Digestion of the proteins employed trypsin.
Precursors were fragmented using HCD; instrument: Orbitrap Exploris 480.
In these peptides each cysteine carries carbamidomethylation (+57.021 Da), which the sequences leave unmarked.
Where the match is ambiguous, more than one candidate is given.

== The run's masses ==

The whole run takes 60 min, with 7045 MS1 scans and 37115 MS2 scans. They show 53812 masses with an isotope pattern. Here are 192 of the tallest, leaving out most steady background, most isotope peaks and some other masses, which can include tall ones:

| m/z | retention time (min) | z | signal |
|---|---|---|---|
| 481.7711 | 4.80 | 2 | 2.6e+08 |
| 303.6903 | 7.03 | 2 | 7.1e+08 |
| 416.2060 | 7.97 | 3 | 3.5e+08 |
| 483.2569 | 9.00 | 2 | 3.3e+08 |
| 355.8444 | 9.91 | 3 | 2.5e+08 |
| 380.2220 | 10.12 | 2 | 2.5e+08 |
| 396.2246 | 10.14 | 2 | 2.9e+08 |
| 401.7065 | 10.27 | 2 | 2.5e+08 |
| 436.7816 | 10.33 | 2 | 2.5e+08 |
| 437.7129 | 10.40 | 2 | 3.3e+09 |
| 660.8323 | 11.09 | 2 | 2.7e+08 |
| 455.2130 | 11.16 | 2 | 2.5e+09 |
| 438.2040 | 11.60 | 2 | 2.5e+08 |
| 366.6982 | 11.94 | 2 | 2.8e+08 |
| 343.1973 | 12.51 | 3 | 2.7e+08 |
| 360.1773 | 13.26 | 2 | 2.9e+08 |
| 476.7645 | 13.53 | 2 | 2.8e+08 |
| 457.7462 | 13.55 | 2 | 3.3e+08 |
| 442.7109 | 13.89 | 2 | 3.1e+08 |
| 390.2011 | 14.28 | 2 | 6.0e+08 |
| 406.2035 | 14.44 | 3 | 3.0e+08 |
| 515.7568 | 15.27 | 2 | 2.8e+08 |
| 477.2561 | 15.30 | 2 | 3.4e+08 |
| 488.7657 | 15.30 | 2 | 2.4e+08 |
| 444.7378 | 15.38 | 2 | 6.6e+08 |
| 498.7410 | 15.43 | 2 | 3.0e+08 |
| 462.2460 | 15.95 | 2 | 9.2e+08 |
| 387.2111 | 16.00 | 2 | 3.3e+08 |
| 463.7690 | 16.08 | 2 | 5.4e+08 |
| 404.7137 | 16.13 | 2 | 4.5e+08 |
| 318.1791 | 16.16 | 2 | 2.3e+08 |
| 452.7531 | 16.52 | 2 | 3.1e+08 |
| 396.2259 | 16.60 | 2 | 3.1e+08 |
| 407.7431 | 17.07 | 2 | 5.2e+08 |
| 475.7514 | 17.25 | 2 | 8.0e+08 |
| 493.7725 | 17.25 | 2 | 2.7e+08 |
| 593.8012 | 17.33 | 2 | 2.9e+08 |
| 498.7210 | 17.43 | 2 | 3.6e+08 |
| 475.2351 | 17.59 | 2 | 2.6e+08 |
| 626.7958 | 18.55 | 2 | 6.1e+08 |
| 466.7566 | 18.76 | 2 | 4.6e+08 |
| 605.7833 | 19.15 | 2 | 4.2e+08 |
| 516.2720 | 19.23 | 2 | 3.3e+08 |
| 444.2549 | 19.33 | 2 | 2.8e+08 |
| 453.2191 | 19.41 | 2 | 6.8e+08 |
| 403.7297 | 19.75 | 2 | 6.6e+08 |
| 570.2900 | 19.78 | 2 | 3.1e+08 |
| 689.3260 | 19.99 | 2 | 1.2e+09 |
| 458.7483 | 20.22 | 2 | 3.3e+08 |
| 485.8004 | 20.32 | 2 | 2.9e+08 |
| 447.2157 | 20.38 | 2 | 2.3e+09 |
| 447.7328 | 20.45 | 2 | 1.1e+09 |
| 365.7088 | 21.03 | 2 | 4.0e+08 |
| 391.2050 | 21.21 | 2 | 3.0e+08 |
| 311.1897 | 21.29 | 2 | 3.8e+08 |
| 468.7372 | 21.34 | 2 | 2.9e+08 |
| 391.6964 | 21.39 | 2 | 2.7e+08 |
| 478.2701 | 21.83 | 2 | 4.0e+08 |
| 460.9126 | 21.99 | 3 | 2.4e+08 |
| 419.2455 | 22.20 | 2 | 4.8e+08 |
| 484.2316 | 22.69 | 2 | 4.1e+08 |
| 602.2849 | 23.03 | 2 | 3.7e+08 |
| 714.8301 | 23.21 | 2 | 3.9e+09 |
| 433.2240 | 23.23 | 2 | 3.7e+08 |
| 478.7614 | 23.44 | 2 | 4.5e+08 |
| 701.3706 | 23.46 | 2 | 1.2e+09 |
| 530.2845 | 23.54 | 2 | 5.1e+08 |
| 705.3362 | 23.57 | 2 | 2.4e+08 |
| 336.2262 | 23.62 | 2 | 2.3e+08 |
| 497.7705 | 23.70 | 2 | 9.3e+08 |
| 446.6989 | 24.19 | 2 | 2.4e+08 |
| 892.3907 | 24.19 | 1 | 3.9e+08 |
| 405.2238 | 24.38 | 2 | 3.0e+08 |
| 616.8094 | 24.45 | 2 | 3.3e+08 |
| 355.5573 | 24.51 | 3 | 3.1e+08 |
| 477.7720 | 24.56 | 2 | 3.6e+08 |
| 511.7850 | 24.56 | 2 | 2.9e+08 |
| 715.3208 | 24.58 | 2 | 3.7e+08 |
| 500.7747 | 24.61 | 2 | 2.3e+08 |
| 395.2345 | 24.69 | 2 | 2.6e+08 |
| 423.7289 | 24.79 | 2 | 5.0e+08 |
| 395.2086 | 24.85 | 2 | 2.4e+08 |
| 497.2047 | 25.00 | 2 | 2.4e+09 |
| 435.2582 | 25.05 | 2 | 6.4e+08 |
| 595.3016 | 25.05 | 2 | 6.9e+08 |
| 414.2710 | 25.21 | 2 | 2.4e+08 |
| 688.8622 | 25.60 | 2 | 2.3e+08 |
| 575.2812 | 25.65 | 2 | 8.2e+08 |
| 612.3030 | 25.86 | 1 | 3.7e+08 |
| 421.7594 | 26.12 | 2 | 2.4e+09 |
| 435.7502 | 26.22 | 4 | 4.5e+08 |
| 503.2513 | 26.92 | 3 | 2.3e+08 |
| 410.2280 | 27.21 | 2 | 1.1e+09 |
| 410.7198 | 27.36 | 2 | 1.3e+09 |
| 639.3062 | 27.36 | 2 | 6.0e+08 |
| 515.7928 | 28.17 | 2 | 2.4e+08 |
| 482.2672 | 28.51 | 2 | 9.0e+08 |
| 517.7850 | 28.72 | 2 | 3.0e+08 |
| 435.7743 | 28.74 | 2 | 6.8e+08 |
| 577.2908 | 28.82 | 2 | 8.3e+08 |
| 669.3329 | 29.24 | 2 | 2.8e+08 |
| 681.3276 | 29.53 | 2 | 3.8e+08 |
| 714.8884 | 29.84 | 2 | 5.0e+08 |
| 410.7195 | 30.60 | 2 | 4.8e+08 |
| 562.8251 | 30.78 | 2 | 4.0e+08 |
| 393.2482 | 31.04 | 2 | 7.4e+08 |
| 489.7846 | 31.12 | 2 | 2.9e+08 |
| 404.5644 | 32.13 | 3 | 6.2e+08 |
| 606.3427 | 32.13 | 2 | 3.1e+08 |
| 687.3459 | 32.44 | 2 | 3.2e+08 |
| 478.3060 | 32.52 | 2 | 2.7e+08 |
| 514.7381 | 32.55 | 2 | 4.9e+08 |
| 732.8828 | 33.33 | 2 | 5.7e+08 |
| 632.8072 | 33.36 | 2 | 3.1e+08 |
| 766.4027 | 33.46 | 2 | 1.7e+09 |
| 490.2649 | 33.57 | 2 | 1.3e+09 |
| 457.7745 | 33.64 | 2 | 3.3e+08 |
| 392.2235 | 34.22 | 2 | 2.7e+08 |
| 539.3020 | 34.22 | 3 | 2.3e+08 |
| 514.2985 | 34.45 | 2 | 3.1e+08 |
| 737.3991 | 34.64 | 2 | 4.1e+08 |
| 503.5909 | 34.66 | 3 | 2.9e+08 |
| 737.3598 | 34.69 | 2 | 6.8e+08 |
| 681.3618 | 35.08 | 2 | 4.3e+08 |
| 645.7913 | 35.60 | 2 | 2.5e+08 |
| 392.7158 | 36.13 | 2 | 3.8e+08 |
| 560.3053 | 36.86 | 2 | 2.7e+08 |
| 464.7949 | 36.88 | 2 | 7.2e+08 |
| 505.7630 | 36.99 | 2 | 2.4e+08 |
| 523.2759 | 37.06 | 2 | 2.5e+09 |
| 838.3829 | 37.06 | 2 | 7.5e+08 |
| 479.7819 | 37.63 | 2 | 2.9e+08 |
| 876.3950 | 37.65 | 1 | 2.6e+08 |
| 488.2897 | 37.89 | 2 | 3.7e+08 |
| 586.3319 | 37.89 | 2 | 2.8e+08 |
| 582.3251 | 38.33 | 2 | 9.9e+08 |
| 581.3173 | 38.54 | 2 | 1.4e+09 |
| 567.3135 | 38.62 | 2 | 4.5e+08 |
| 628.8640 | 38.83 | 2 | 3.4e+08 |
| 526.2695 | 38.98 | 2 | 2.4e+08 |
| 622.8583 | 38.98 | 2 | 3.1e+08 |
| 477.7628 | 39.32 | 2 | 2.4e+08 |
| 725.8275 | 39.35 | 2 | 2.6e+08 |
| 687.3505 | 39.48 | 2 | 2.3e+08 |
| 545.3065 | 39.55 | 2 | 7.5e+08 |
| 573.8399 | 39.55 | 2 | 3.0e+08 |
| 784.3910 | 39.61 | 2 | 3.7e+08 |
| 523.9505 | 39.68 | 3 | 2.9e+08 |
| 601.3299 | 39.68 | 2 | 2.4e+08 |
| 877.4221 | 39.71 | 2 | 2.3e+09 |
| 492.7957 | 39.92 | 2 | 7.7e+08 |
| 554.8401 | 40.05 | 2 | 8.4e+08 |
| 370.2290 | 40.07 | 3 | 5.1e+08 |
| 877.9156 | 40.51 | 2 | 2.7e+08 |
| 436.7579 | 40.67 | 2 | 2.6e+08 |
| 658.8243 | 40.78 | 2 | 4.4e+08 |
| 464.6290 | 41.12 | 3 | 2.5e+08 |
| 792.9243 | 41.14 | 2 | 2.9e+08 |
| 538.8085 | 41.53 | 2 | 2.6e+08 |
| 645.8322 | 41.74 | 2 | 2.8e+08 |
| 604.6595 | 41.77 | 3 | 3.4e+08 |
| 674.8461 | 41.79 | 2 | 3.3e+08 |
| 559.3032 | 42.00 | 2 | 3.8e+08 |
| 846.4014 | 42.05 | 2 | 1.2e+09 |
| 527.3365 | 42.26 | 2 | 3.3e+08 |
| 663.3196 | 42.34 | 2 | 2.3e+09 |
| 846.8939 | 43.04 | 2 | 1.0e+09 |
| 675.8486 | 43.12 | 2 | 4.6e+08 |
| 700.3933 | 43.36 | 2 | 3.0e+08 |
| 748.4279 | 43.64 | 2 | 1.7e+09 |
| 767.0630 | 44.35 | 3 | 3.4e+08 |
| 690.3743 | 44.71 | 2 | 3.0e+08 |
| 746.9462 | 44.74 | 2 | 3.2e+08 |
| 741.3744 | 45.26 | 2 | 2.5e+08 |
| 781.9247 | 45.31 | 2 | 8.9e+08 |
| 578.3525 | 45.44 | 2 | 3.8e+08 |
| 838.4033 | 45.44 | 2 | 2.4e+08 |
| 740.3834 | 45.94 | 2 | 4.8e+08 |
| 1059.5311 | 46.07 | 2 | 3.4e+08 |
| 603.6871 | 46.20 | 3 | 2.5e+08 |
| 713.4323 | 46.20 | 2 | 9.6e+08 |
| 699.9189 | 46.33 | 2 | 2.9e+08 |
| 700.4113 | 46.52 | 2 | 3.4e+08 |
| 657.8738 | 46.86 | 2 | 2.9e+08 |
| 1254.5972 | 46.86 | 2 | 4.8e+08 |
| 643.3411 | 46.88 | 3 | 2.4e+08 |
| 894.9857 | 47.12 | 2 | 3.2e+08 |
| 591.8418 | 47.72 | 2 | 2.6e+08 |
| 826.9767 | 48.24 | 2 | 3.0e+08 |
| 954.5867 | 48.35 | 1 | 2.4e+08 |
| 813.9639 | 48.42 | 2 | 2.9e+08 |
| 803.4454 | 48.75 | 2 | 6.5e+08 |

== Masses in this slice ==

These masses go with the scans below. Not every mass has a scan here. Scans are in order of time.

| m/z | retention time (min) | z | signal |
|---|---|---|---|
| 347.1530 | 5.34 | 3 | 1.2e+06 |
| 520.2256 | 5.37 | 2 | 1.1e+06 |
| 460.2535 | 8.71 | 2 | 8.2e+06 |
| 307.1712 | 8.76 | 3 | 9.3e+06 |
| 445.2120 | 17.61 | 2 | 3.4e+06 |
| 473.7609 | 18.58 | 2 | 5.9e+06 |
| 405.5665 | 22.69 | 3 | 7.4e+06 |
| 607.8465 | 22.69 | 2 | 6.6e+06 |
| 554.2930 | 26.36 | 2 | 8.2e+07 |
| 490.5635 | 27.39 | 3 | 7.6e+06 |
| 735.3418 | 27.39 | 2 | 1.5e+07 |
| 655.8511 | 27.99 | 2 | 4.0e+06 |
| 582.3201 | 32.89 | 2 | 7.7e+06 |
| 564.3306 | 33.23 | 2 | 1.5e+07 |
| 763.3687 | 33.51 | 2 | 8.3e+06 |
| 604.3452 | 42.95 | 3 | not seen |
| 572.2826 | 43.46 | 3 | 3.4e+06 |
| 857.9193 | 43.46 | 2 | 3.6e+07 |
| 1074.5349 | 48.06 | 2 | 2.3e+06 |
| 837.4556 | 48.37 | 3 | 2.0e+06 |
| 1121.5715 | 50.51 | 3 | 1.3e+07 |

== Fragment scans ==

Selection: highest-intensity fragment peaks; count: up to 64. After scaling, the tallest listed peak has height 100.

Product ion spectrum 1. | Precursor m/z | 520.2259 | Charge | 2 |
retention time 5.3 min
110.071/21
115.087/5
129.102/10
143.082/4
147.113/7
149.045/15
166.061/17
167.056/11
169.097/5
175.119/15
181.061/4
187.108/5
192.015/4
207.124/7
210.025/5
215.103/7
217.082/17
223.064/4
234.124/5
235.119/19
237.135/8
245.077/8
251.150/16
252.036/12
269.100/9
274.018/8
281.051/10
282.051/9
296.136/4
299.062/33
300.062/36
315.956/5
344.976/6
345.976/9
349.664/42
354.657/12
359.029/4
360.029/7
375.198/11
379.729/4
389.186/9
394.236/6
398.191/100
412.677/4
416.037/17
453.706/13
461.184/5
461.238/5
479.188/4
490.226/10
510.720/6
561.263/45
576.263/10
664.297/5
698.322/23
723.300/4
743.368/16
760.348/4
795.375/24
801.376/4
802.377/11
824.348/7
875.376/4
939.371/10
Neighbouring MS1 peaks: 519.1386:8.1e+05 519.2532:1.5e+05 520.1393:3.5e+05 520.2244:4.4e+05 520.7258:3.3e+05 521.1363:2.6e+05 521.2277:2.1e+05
Annotated peaks:
175.119 y1+ +R
375.198 y3+ +AE
490.226 y4+ +D
561.263 y5+ +A
698.322 y6+ +H
349.664 y6++
795.375 y7+ +P
398.191 y7++
245.077 b2+ +DE
479.188 b4+ +PH
389.186 y7-H2O++
453.706 y8-H2O++
217.082 a2+
207.124 internal PH-CO
235.119 internal PH
110.071 immonium H
Assignment: DEPHADAER, probability 0.99
Apparently also in the isolation window: VDTM(ox)DGAADK [z=2] - y1+ 147.113, b2+ 215.103, y5+ 461.238, y6+ 576.263, y7+ 723.300, y8+ 824.348, y9+ 939.371

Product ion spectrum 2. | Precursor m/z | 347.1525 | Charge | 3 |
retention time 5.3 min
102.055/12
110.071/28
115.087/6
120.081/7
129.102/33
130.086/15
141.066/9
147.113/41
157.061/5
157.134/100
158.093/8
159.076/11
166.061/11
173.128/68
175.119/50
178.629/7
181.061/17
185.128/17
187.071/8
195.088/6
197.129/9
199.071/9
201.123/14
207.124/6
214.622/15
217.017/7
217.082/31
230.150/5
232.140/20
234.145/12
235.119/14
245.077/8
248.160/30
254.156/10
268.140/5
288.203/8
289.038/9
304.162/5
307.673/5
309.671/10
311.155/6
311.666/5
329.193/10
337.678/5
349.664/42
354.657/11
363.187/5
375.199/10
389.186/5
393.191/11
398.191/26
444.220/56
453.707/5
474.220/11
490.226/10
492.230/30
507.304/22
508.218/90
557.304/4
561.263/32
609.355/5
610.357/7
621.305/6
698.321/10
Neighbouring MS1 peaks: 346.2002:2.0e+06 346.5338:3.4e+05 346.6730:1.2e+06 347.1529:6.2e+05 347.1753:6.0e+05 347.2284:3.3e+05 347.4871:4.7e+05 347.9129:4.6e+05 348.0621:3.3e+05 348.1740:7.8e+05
The same neutral mass as scan 1, at another charge and at about the same time. Recurring here: scan 1's b2+, y1+, y3+, y4+, y5+, y6+, y6++ and y7++.
Annotated peaks:
175.119 y1+ +R
304.162 y2+ +E
375.199 y3+ +A
490.226 y4+ +D
561.263 y5+ +A
698.321 y6+ +H
349.664 y6++
398.191 y7++ +P
245.077 b2+ +DE
158.093 y1-NH3+
389.186 y7-H2O++
453.707 y8-H2O++
217.082 a2+
102.055 immonium E
110.071 immonium H
Assignment: DEPHADAER, probability 0.99

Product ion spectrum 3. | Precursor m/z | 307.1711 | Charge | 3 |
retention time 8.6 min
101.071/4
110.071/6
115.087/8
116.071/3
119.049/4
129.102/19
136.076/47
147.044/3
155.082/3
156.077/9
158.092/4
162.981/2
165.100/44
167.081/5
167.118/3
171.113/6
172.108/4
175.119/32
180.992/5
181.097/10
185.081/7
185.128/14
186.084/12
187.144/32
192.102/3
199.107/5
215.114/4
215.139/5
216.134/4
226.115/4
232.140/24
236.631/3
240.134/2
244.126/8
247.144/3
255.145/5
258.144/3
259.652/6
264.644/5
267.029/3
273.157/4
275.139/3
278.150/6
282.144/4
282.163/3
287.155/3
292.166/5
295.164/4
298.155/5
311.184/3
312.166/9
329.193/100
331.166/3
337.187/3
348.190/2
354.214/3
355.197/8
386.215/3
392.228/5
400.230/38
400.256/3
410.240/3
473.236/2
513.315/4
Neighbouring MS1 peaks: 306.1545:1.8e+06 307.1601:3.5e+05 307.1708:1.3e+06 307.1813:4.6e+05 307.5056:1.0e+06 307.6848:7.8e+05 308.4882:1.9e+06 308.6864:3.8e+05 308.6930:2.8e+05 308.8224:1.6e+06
Annotated peaks:
175.119 y1+ +R
232.140 y2+ +G
329.193 y3+ +P
165.100 y3++
292.166 b2+ +YK
158.092 y1-NH3+
215.114 y2-NH3+
311.184 y3-H2O+
312.166 y3-NH3+
275.139 b2-NH3+
473.236 b4-NH3+
236.631 b4-H2O++
287.155 b5-H2O++
155.082 internal PG
171.113 internal PT-CO
181.097 internal PT-H2O
199.107 internal PT
136.076 immonium Y
Assignment: YKPTTPGR, probability 0.95

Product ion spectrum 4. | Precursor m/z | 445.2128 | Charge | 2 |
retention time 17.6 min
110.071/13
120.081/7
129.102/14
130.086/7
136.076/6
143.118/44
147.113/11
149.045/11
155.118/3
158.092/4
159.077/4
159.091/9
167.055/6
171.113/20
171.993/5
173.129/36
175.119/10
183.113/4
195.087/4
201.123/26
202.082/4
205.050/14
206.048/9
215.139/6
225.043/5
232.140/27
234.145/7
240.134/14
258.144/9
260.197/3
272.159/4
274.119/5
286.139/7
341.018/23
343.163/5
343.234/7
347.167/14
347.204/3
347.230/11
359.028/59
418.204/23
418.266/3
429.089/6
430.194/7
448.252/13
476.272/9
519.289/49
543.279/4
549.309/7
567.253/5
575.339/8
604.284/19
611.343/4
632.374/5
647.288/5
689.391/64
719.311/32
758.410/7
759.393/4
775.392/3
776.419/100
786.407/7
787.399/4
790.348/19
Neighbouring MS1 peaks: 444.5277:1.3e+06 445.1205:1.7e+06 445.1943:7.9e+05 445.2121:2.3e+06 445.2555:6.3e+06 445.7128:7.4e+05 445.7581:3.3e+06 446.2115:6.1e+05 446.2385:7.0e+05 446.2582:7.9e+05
Annotated peaks:
175.119 y1+ +R
232.140 y2+ +G
347.167 y3+ +D
418.204 y4+ +A
604.284 y5+ +W
719.311 y6+ +D
790.348 y7+ +A
171.113 b2+ +VA
286.139 b3+ +D
158.092 y1-NH3+
143.118 a2+
258.144 a3+
159.091 immonium W
Assignment: VADWADGR, probability 0.99

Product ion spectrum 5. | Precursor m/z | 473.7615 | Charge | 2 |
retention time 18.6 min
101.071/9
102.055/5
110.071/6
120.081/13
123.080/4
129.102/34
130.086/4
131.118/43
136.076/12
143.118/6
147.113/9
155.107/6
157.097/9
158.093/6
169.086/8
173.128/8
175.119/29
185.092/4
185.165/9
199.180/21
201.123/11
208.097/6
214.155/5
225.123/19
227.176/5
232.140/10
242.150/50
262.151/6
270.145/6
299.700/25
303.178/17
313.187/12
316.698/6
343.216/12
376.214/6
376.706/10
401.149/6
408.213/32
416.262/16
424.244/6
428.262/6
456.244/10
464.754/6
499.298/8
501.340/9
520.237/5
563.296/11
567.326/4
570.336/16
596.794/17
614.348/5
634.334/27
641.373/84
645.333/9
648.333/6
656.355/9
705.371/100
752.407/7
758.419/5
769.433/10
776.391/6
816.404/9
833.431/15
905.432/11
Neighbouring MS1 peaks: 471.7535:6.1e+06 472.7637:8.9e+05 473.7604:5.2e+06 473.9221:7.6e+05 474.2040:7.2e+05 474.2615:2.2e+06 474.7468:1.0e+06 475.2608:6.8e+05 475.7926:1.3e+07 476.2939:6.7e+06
Annotated peaks:
175.119 y1+ +R
232.140 y2+ +G
303.178 y3+ +A
416.262 y4+ +I
563.296 y5+ +M(ox)
634.334 y6+ +A
705.371 y7+ +A
833.431 y8+ +Q
242.150 b2+ +IQ
313.187 b3+ +A
158.093 y1-NH3+
499.298 y5-CH4SO+
570.336 y6-CH4SO+
641.373 y7-CH4SO+
769.433 y8-CH4SO+
816.404 y8-NH3+
225.123 b2-NH3+
214.155 a2+
464.754 p-H2O++
101.071 immonium Q
Assignment: IQAAM(ox)IAGR, probability 0.99

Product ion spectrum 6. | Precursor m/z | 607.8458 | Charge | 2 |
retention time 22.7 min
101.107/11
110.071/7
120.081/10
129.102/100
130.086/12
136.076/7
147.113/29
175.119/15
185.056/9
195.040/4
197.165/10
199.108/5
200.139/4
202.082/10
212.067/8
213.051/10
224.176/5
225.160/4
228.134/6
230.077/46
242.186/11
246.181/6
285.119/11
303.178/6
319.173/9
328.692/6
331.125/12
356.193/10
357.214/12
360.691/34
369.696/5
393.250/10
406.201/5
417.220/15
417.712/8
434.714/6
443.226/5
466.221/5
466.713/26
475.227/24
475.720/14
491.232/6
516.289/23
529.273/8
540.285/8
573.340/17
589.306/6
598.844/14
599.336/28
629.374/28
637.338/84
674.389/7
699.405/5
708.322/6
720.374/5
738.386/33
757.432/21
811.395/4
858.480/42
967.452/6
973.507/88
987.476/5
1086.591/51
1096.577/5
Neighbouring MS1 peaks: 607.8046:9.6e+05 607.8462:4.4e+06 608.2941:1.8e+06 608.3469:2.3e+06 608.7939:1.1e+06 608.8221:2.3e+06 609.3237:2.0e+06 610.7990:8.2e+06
Annotated peaks:
175.119 y1+ +R
303.178 y3+ +AG
417.220 y4+ +N
516.289 y5+ +V
629.374 y6+ +L
757.432 y7+ +Q
858.480 y8+ +T
973.507 y9+ +D
1086.591 y10+ +L
242.186 b2+ +KL
357.214 b3+ +D
699.405 b6+ +TQL
224.176 b2-H2O+
225.160 b2-NH3+
101.107 a1+
598.844 p-H2O++
599.336 p-NH3++
Assignment: KLDTQLVNAGR, probability 0.99

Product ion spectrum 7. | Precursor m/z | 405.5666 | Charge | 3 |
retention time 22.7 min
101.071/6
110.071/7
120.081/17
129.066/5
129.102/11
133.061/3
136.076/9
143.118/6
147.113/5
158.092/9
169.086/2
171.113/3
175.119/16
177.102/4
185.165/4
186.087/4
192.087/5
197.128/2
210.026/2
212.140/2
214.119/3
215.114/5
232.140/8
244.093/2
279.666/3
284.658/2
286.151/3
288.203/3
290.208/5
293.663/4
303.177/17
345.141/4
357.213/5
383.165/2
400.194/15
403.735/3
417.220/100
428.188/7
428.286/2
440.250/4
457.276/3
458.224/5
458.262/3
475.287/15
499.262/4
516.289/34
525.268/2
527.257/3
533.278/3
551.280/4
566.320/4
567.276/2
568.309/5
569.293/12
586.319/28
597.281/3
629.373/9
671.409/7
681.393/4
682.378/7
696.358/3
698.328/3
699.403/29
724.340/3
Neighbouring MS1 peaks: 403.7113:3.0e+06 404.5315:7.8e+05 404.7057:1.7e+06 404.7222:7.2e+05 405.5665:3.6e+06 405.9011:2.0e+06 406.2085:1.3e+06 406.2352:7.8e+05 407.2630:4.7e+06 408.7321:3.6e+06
The same neutral mass as scan 6, in a different charge state and at about the same time. Shared peaks include scan 6's b3+, b6+, y1+, y3+, y4+, y5+ and y6+.
Annotated peaks:
175.119 y1+ +R
232.140 y2+ +G
303.177 y3+ +A
417.220 y4+ +N
516.289 y5+ +V
629.373 y6+ +L
357.213 b3+ +KLD
458.262 b4+ +T
586.319 b5+ +Q
293.663 b5++
699.403 b6+ +L
158.092 y1-NH3+
215.114 y2-NH3+
286.151 y3-NH3+
400.194 y4-NH3+
499.262 y5-NH3+
440.250 b4-H2O+
568.309 b5-H2O+
569.293 b5-NH3+
284.658 b5-H2O++
681.393 b6-H2O+
682.378 b6-NH3+
671.409 a6+
129.066 internal AG
186.087 internal NA
214.119 internal VN
345.141 internal DTQ
458.224 internal LDTQ
101.071 immonium Q
Assignment: KLDTQLVNAGR, probability 0.99

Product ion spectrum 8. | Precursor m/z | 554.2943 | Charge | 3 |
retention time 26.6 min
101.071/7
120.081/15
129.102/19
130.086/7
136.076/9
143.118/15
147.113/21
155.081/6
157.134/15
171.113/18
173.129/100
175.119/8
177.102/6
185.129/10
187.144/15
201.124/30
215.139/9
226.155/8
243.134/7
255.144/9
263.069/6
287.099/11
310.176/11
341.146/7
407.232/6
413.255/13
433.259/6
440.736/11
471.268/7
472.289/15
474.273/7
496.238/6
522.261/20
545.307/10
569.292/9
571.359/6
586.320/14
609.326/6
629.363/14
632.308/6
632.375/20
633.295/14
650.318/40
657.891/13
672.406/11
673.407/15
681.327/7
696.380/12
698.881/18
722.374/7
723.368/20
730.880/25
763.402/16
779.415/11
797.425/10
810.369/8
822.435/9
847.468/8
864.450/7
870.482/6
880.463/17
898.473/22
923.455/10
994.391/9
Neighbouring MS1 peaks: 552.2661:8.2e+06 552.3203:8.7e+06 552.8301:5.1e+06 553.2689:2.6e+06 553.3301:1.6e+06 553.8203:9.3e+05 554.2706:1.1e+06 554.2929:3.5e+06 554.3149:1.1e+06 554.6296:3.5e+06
Annotated peaks:
147.113 y1+ +K
407.232 y3+ +M(ox)I
522.261 y4+ +D
650.318 y5+ +Q
763.402 y6+ +I
864.450 y7+ +T
730.880 y13++
201.124 b2+ +SL
471.268 b4+ +NR
696.380 b7+ +PAG
797.425 b8+ +T
898.473 b9+ +T
129.102 y1-H2O+
130.086 y1-NH3+
586.320 y5-CH4SO+
632.308 y5-H2O+
633.295 y5-NH3+
698.881 y13-CH4SO++
779.415 b8-H2O+
880.463 b9-H2O+
440.736 b9-H2O++
173.129 a2+
870.482 a9+
187.144 internal TI-CO
215.139 internal TI
263.069 internal DM(ox)
101.071 immonium Q
Assignment: SLNRPAGTTIQDM(ox)IK, probability 0.99

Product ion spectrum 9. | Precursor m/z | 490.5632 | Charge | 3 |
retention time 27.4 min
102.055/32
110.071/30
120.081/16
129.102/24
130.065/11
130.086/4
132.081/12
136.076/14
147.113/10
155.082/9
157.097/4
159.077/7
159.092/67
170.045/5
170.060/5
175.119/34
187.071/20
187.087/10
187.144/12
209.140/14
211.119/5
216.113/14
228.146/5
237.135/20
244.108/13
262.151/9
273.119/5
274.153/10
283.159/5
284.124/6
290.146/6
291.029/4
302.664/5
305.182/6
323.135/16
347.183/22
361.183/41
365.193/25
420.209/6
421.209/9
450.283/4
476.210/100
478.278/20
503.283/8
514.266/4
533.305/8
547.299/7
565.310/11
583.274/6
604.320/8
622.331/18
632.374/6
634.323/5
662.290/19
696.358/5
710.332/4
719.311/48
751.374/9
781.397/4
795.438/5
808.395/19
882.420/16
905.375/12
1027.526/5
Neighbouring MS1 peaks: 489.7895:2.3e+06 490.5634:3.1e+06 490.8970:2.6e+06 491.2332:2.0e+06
Annotated peaks:
175.119 y1+ +R
290.146 y2+ +D
361.183 y3+ +A
476.210 y4+ +D
662.290 y5+ +W
719.311 y6+ +G
905.375 y8+ +GE
237.135 b2+ +HV
365.193 b3+ +Q
478.278 b4+ +L
565.310 b5+ +S
283.159 b5++
622.331 b6+ +G
751.374 b7+ +E
808.395 b8+ +G
273.119 y2-NH3+
323.135 y5-NH3++
347.183 b3-H2O+
547.299 b5-H2O+
274.153 b5-H2O++
604.320 b6-H2O+
302.664 b6-H2O++
209.140 a2+
450.283 a4+
159.077 internal GE-CO
187.071 internal GE
216.113 internal GW-CO
244.108 internal GW
102.055 immonium E
110.071 immonium H
159.092 immonium W
Assignment: HVQLSGEGWDADR, probability 0.99

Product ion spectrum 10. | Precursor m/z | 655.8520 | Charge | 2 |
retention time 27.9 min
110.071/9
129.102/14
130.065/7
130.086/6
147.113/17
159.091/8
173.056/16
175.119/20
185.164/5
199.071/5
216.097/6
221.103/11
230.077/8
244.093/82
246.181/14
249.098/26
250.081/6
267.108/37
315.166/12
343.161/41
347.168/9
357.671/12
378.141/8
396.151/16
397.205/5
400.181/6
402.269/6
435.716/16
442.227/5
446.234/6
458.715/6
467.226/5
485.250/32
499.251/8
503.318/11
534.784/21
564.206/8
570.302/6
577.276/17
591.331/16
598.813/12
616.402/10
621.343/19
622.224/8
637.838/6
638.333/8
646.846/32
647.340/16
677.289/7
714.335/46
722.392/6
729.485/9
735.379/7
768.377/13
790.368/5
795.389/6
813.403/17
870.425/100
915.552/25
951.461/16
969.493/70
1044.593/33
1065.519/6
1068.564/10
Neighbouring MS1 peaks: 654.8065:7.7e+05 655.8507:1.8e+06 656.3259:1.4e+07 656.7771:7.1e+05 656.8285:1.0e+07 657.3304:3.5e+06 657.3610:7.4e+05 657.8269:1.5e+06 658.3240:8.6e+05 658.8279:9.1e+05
Annotated peaks:
147.113 y1+ +K
246.181 y2+ +V
402.269 y4+ +GV
503.318 y5+ +T
616.402 y6+ +I
729.485 y7+ +I
915.552 y9+ +GE
1044.593 y10+ +E
591.331 y11++ +H
267.108 b2+ +EH
396.151 b3+ +E
1065.519 b10+
129.102 y1-H2O+
130.086 y1-NH3+
249.098 b2-H2O+
378.141 b3-H2O+
564.206 b5-H2O+
677.289 b6-H2O+
790.368 b7-H2O+
646.846 p-H2O++
647.340 p-NH3++
110.071 immonium H
Assignment: EHEGEIITGVVK, probability 0.99
Apparently also in the isolation window: DGAVVGVHMVGDR [z=2] - b2+ 173.056, y1+ 175.119, b3+ 244.093, b4+ 343.161, y3+ 347.168, b5+ 442.227, y4+ 446.234, b6+ 499.251, y5+ 577.276, y6+ 714.335, b8+ 735.379, y7+ 813.403, y8+ 870.425, y9+ 969.493, y10+ 1068.564

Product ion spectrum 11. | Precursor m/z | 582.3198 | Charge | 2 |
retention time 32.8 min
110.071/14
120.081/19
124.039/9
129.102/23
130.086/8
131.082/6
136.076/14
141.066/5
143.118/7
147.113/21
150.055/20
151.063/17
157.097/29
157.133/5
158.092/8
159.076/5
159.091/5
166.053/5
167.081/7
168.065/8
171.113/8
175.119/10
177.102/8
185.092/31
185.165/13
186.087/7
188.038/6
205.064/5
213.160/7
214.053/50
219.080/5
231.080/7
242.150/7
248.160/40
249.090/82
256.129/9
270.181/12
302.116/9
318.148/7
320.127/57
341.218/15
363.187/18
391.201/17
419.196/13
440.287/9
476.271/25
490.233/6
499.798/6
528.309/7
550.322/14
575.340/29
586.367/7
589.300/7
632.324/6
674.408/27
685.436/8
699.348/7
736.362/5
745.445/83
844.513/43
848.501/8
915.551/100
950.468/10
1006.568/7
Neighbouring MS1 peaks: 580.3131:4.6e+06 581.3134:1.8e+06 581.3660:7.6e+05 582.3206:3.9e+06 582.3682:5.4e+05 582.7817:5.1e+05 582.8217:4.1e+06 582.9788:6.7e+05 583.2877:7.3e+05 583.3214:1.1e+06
Annotated peaks:
147.113 y1+ +K
248.160 y2+ +T
363.187 y3+ +D
476.271 y4+ +L
575.340 y5+ +V
674.408 y6+ +V
745.445 y7+ +A
844.513 y8+ +V
915.551 y9+ +A
249.090 b2+ +TM(ox)
320.127 b3+ +A
419.196 b4+ +V
490.233 b5+ +A
589.300 b6+ +V
129.102 y1-H2O+
130.086 y1-NH3+
185.092 b2-CH4SO+
231.080 b2-H2O+
256.129 b3-CH4SO+
302.116 b3-H2O+
391.201 a4+
550.322 p-CH4SO++
143.118 internal AV-CO
171.113 internal AV
185.165 internal VL-CO
213.160 internal VL
219.080 internal M(ox)A
242.150 internal AVA
270.181 internal VAV
318.148 internal M(ox)AV
341.218 internal AVAV
Assignment: TM(ox)AVAVVLDTK, probability 0.99
Apparently also in the isolation window: SAGTYVQIVAR [z=2] - b2+ 159.076, y1+ 175.119, y5+ 586.367, y6+ 685.436, y7+ 848.501, y9+ 1006.568

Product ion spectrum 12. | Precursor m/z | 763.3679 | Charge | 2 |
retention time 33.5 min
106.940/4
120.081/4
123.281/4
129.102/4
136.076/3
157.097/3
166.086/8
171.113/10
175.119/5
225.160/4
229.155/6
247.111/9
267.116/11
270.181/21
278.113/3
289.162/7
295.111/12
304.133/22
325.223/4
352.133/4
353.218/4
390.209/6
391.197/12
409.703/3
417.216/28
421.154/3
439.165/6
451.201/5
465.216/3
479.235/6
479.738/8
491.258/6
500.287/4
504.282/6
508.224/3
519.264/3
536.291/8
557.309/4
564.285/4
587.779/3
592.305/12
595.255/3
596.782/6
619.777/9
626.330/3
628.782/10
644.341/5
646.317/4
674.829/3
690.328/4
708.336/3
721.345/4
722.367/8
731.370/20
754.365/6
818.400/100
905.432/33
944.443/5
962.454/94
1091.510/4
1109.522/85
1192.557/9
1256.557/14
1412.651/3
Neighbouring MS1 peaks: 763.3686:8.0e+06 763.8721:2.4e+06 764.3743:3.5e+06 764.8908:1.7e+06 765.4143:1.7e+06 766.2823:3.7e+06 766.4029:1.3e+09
Annotated peaks:
175.119 y1+ +R
289.162 y3+ +GG
390.209 y4+ +T
491.258 y5+ +T
592.305 y6+ +T
721.345 y7+ +E
818.400 y8+ +P
409.703 y8++
905.432 y9+ +S
962.454 y10+ +G
1109.522 y11+ +F
1256.557 y12+ +M(ox)
628.782 y12++
1412.651 y14+ +GV
171.113 b2+ +IG
270.181 b3+ +V
417.216 b4+ +M(ox)
564.285 b5+ +F
708.336 b7+ +GS
944.443 y10-H2O+
1091.510 y11-H2O+
1192.557 y12-CH4SO+
596.782 y12-CH4SO++
619.777 y12-H2O++
353.218 b4-CH4SO+
500.287 b5-CH4SO+
557.309 b6-CH4SO+
644.341 b7-CH4SO+
690.328 b7-H2O+
536.291 a5+
731.370 p-CH4SO++
754.365 p-H2O++
129.102 internal GV-CO
157.097 internal GV
247.111 internal VM(ox)
267.116 internal M(ox)F-CO
295.111 internal M(ox)F
304.133 internal GVM(ox)
352.133 internal M(ox)FG
439.165 internal M(ox)FGS
451.201 internal GVM(ox)F
120.081 immonium F
Assignment: IGVM(ox)FGSPETTTGGR, probability 0.99

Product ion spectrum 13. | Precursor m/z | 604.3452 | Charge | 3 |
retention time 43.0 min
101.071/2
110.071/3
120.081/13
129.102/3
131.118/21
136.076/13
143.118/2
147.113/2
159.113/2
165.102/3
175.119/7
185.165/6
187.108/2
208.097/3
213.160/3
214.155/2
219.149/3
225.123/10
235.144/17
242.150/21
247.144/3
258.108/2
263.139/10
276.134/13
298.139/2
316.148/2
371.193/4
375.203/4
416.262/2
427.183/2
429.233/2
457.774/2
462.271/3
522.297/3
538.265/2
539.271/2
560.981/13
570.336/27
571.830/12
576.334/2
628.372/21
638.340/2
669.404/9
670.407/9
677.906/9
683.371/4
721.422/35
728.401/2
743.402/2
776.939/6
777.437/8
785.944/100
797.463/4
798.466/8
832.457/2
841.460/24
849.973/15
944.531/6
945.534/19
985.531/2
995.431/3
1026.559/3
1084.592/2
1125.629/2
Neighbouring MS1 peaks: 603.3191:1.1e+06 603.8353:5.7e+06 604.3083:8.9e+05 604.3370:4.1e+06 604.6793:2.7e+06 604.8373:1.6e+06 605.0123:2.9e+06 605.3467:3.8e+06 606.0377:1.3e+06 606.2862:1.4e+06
Annotated peaks: none made
Assignment: none found
Seems to contain ions of: YVFQVPLANR [z=2] - y1+ 175.119, b2+ 263.139, b4+ 538.265, y5+ 570.336, y6+ 669.404, y7+ 797.463, y8+ 944.531

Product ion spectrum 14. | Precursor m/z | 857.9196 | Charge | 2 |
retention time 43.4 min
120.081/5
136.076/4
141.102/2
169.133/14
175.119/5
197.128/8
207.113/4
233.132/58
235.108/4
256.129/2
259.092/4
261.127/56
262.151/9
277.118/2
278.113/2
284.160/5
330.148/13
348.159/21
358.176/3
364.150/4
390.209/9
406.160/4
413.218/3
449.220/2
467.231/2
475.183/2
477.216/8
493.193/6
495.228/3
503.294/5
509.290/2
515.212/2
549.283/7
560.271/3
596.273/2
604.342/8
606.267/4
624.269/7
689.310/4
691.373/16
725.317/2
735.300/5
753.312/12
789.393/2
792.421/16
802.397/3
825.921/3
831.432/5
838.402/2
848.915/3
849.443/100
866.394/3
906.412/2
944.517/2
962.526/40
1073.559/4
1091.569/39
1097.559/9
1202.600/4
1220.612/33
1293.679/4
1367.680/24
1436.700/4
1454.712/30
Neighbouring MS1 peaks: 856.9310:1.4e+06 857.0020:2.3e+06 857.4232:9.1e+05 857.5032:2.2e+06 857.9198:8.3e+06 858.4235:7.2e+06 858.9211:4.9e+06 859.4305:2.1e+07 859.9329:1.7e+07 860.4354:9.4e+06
Annotated peaks:
175.119 y1+ +R
262.151 y2+ +S
390.209 y3+ +Q
503.294 y4+ +L
604.342 y5+ +T
691.373 y6+ +S
792.421 y7+ +T
849.443 y8+ +G
962.526 y9+ +I
1091.569 y10+ +E
1220.612 y11+ +E
1367.680 y12+ +F
1454.712 y13+ +S
261.127 b2+ +M(ox)L
348.159 b3+ +S
495.228 b4+ +F
624.269 b5+ +E
753.312 b6+ +E
866.394 b7+ +I
831.432 y8-H2O+
944.517 y9-H2O+
1073.559 y10-H2O+
1202.600 y11-H2O+
1436.700 y13-H2O+
197.128 b2-CH4SO+
284.160 b3-CH4SO+
330.148 b3-H2O+
477.216 b4-H2O+
560.271 b5-CH4SO+
689.310 b6-CH4SO+
735.300 b6-H2O+
802.397 b7-CH4SO+
233.132 a2+
467.231 a4+
596.273 a5+
725.317 a6+
838.402 a7+
825.921 p-CH4SO++
848.915 p-H2O++
207.113 internal SF-CO
235.108 internal SF
259.092 internal EE
277.118 internal FE
364.150 internal SFE
406.160 internal FEE
493.193 internal SFEE
120.081 immonium F
Assignment: M(ox)LSFEEIGTSTLQSR, probability 0.99

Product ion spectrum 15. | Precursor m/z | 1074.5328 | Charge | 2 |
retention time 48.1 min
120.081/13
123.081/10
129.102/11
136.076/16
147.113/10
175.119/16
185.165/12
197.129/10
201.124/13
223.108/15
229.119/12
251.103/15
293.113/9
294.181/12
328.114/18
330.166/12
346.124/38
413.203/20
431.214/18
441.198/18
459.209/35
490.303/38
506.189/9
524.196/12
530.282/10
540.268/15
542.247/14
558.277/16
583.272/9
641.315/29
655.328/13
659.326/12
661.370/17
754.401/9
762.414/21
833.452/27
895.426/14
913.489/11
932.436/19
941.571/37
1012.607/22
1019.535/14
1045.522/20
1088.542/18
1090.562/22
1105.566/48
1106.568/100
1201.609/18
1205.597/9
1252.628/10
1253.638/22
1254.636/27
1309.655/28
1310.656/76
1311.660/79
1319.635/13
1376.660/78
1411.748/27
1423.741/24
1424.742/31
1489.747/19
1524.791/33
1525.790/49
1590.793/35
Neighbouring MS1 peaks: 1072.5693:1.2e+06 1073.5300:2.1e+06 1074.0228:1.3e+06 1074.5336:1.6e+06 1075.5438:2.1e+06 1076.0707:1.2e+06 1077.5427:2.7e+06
Annotated peaks:
147.113 y1+ +K
294.181 y2+ +F
490.303 y4+ +PV
661.370 y6+ +GN
762.414 y7+ +T
833.452 y8+ +A
1019.535 y9+ +W
1090.562 y10+ +A
1205.597 y11+ +D
1319.635 y12+ +N
1376.660 y13+ +G
1489.747 y14+ +I
1590.793 y15+ +T
346.124 b3+ +ETD
459.209 b4+ +L
558.277 b5+ +V
659.326 b6+ +T
129.102 y1-H2O+
328.114 b3-H2O+
441.198 b4-H2O+
540.268 b5-H2O+
641.315 b6-H2O+
754.401 b7-H2O+
431.214 a4+
530.282 a5+
330.166 internal TDL
120.081 immonium F
Assignment: ETDLVTIGNDAWATGNPVFK, probability 0.99
Apparently also in the isolation window: YEEDNSPLGVIGSFTYTEK [z=2] - b2+ 293.113, y8+ 932.436, y9+ 1045.522, y11+ 1201.609, y13+ 1411.748

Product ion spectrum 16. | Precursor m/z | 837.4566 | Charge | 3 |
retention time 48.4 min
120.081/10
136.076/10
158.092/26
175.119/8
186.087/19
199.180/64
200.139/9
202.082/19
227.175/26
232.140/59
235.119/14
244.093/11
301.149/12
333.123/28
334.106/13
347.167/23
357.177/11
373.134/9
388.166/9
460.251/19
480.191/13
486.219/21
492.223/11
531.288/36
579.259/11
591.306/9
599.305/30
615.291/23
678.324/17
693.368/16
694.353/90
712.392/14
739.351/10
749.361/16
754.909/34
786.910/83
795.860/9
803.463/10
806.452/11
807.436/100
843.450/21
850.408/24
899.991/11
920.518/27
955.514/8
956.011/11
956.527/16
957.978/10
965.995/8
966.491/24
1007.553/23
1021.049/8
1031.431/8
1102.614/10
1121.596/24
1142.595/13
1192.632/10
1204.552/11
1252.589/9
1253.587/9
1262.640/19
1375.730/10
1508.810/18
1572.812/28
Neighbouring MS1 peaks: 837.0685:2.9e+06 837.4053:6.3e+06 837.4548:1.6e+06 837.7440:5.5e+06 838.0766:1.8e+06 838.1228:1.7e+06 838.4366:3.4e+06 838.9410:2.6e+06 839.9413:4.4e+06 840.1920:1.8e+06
Annotated peaks:
175.119 y1+ +R
1572.812 y14+
786.910 y14++
843.450 y15++ +I
899.991 y16++ +L
956.527 y17++ +L
1021.049 y18++ +E
1142.595 y21++ +DGA
227.175 b2+ +II
599.305 b6+
712.392 b7+ +L
158.092 y1-NH3+
1508.810 y14-CH4SO+
754.909 y14-CH4SO++
199.180 a2+
244.093 internal DGA
357.177 internal IDGA
373.134 internal DGAE
Assignment: IIDGAELLIPM(ox)AGLINKEDELAR, probability 0.90
Apparently also in the isolation window: SNVLCDALLVDTISR [z=2] - b2+ 202.082, b3+ 301.149, y5+ 591.306, y7+ 803.463, y10+ 1102.614, y11+ 1262.640, y12+ 1375.730

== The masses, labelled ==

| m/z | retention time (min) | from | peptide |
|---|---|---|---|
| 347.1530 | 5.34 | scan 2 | DEPHADAER |
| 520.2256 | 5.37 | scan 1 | DEPHADAER |
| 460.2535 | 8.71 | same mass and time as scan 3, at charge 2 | YKPTTPGR |
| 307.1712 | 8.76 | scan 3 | YKPTTPGR |
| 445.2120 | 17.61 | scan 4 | VADWADGR |
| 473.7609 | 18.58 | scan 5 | IQAAM(ox)IAGR |
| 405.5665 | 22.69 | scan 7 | KLDTQLVNAGR |
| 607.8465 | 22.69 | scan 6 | KLDTQLVNAGR |
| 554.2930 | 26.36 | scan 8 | SLNRPAGTTIQDM(ox)IK |
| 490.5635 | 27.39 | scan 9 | HVQLSGEGWDADR |
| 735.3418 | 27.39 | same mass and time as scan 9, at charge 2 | HVQLSGEGWDADR |
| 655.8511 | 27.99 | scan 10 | EHEGEIITGVVK |
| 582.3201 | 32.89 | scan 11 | TM(ox)AVAVVLDTK |
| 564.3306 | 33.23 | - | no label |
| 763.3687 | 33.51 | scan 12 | IGVM(ox)FGSPETTTGGR |
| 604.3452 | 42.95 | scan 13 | no label |
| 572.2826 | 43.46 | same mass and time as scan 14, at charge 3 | M(ox)LSFEEIGTSTLQSR |
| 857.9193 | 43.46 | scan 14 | M(ox)LSFEEIGTSTLQSR |
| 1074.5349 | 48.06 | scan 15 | ETDLVTIGNDAWATGNPVFK |
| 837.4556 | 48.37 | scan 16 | IIDGAELLIPM(ox)AGLINKEDELAR |
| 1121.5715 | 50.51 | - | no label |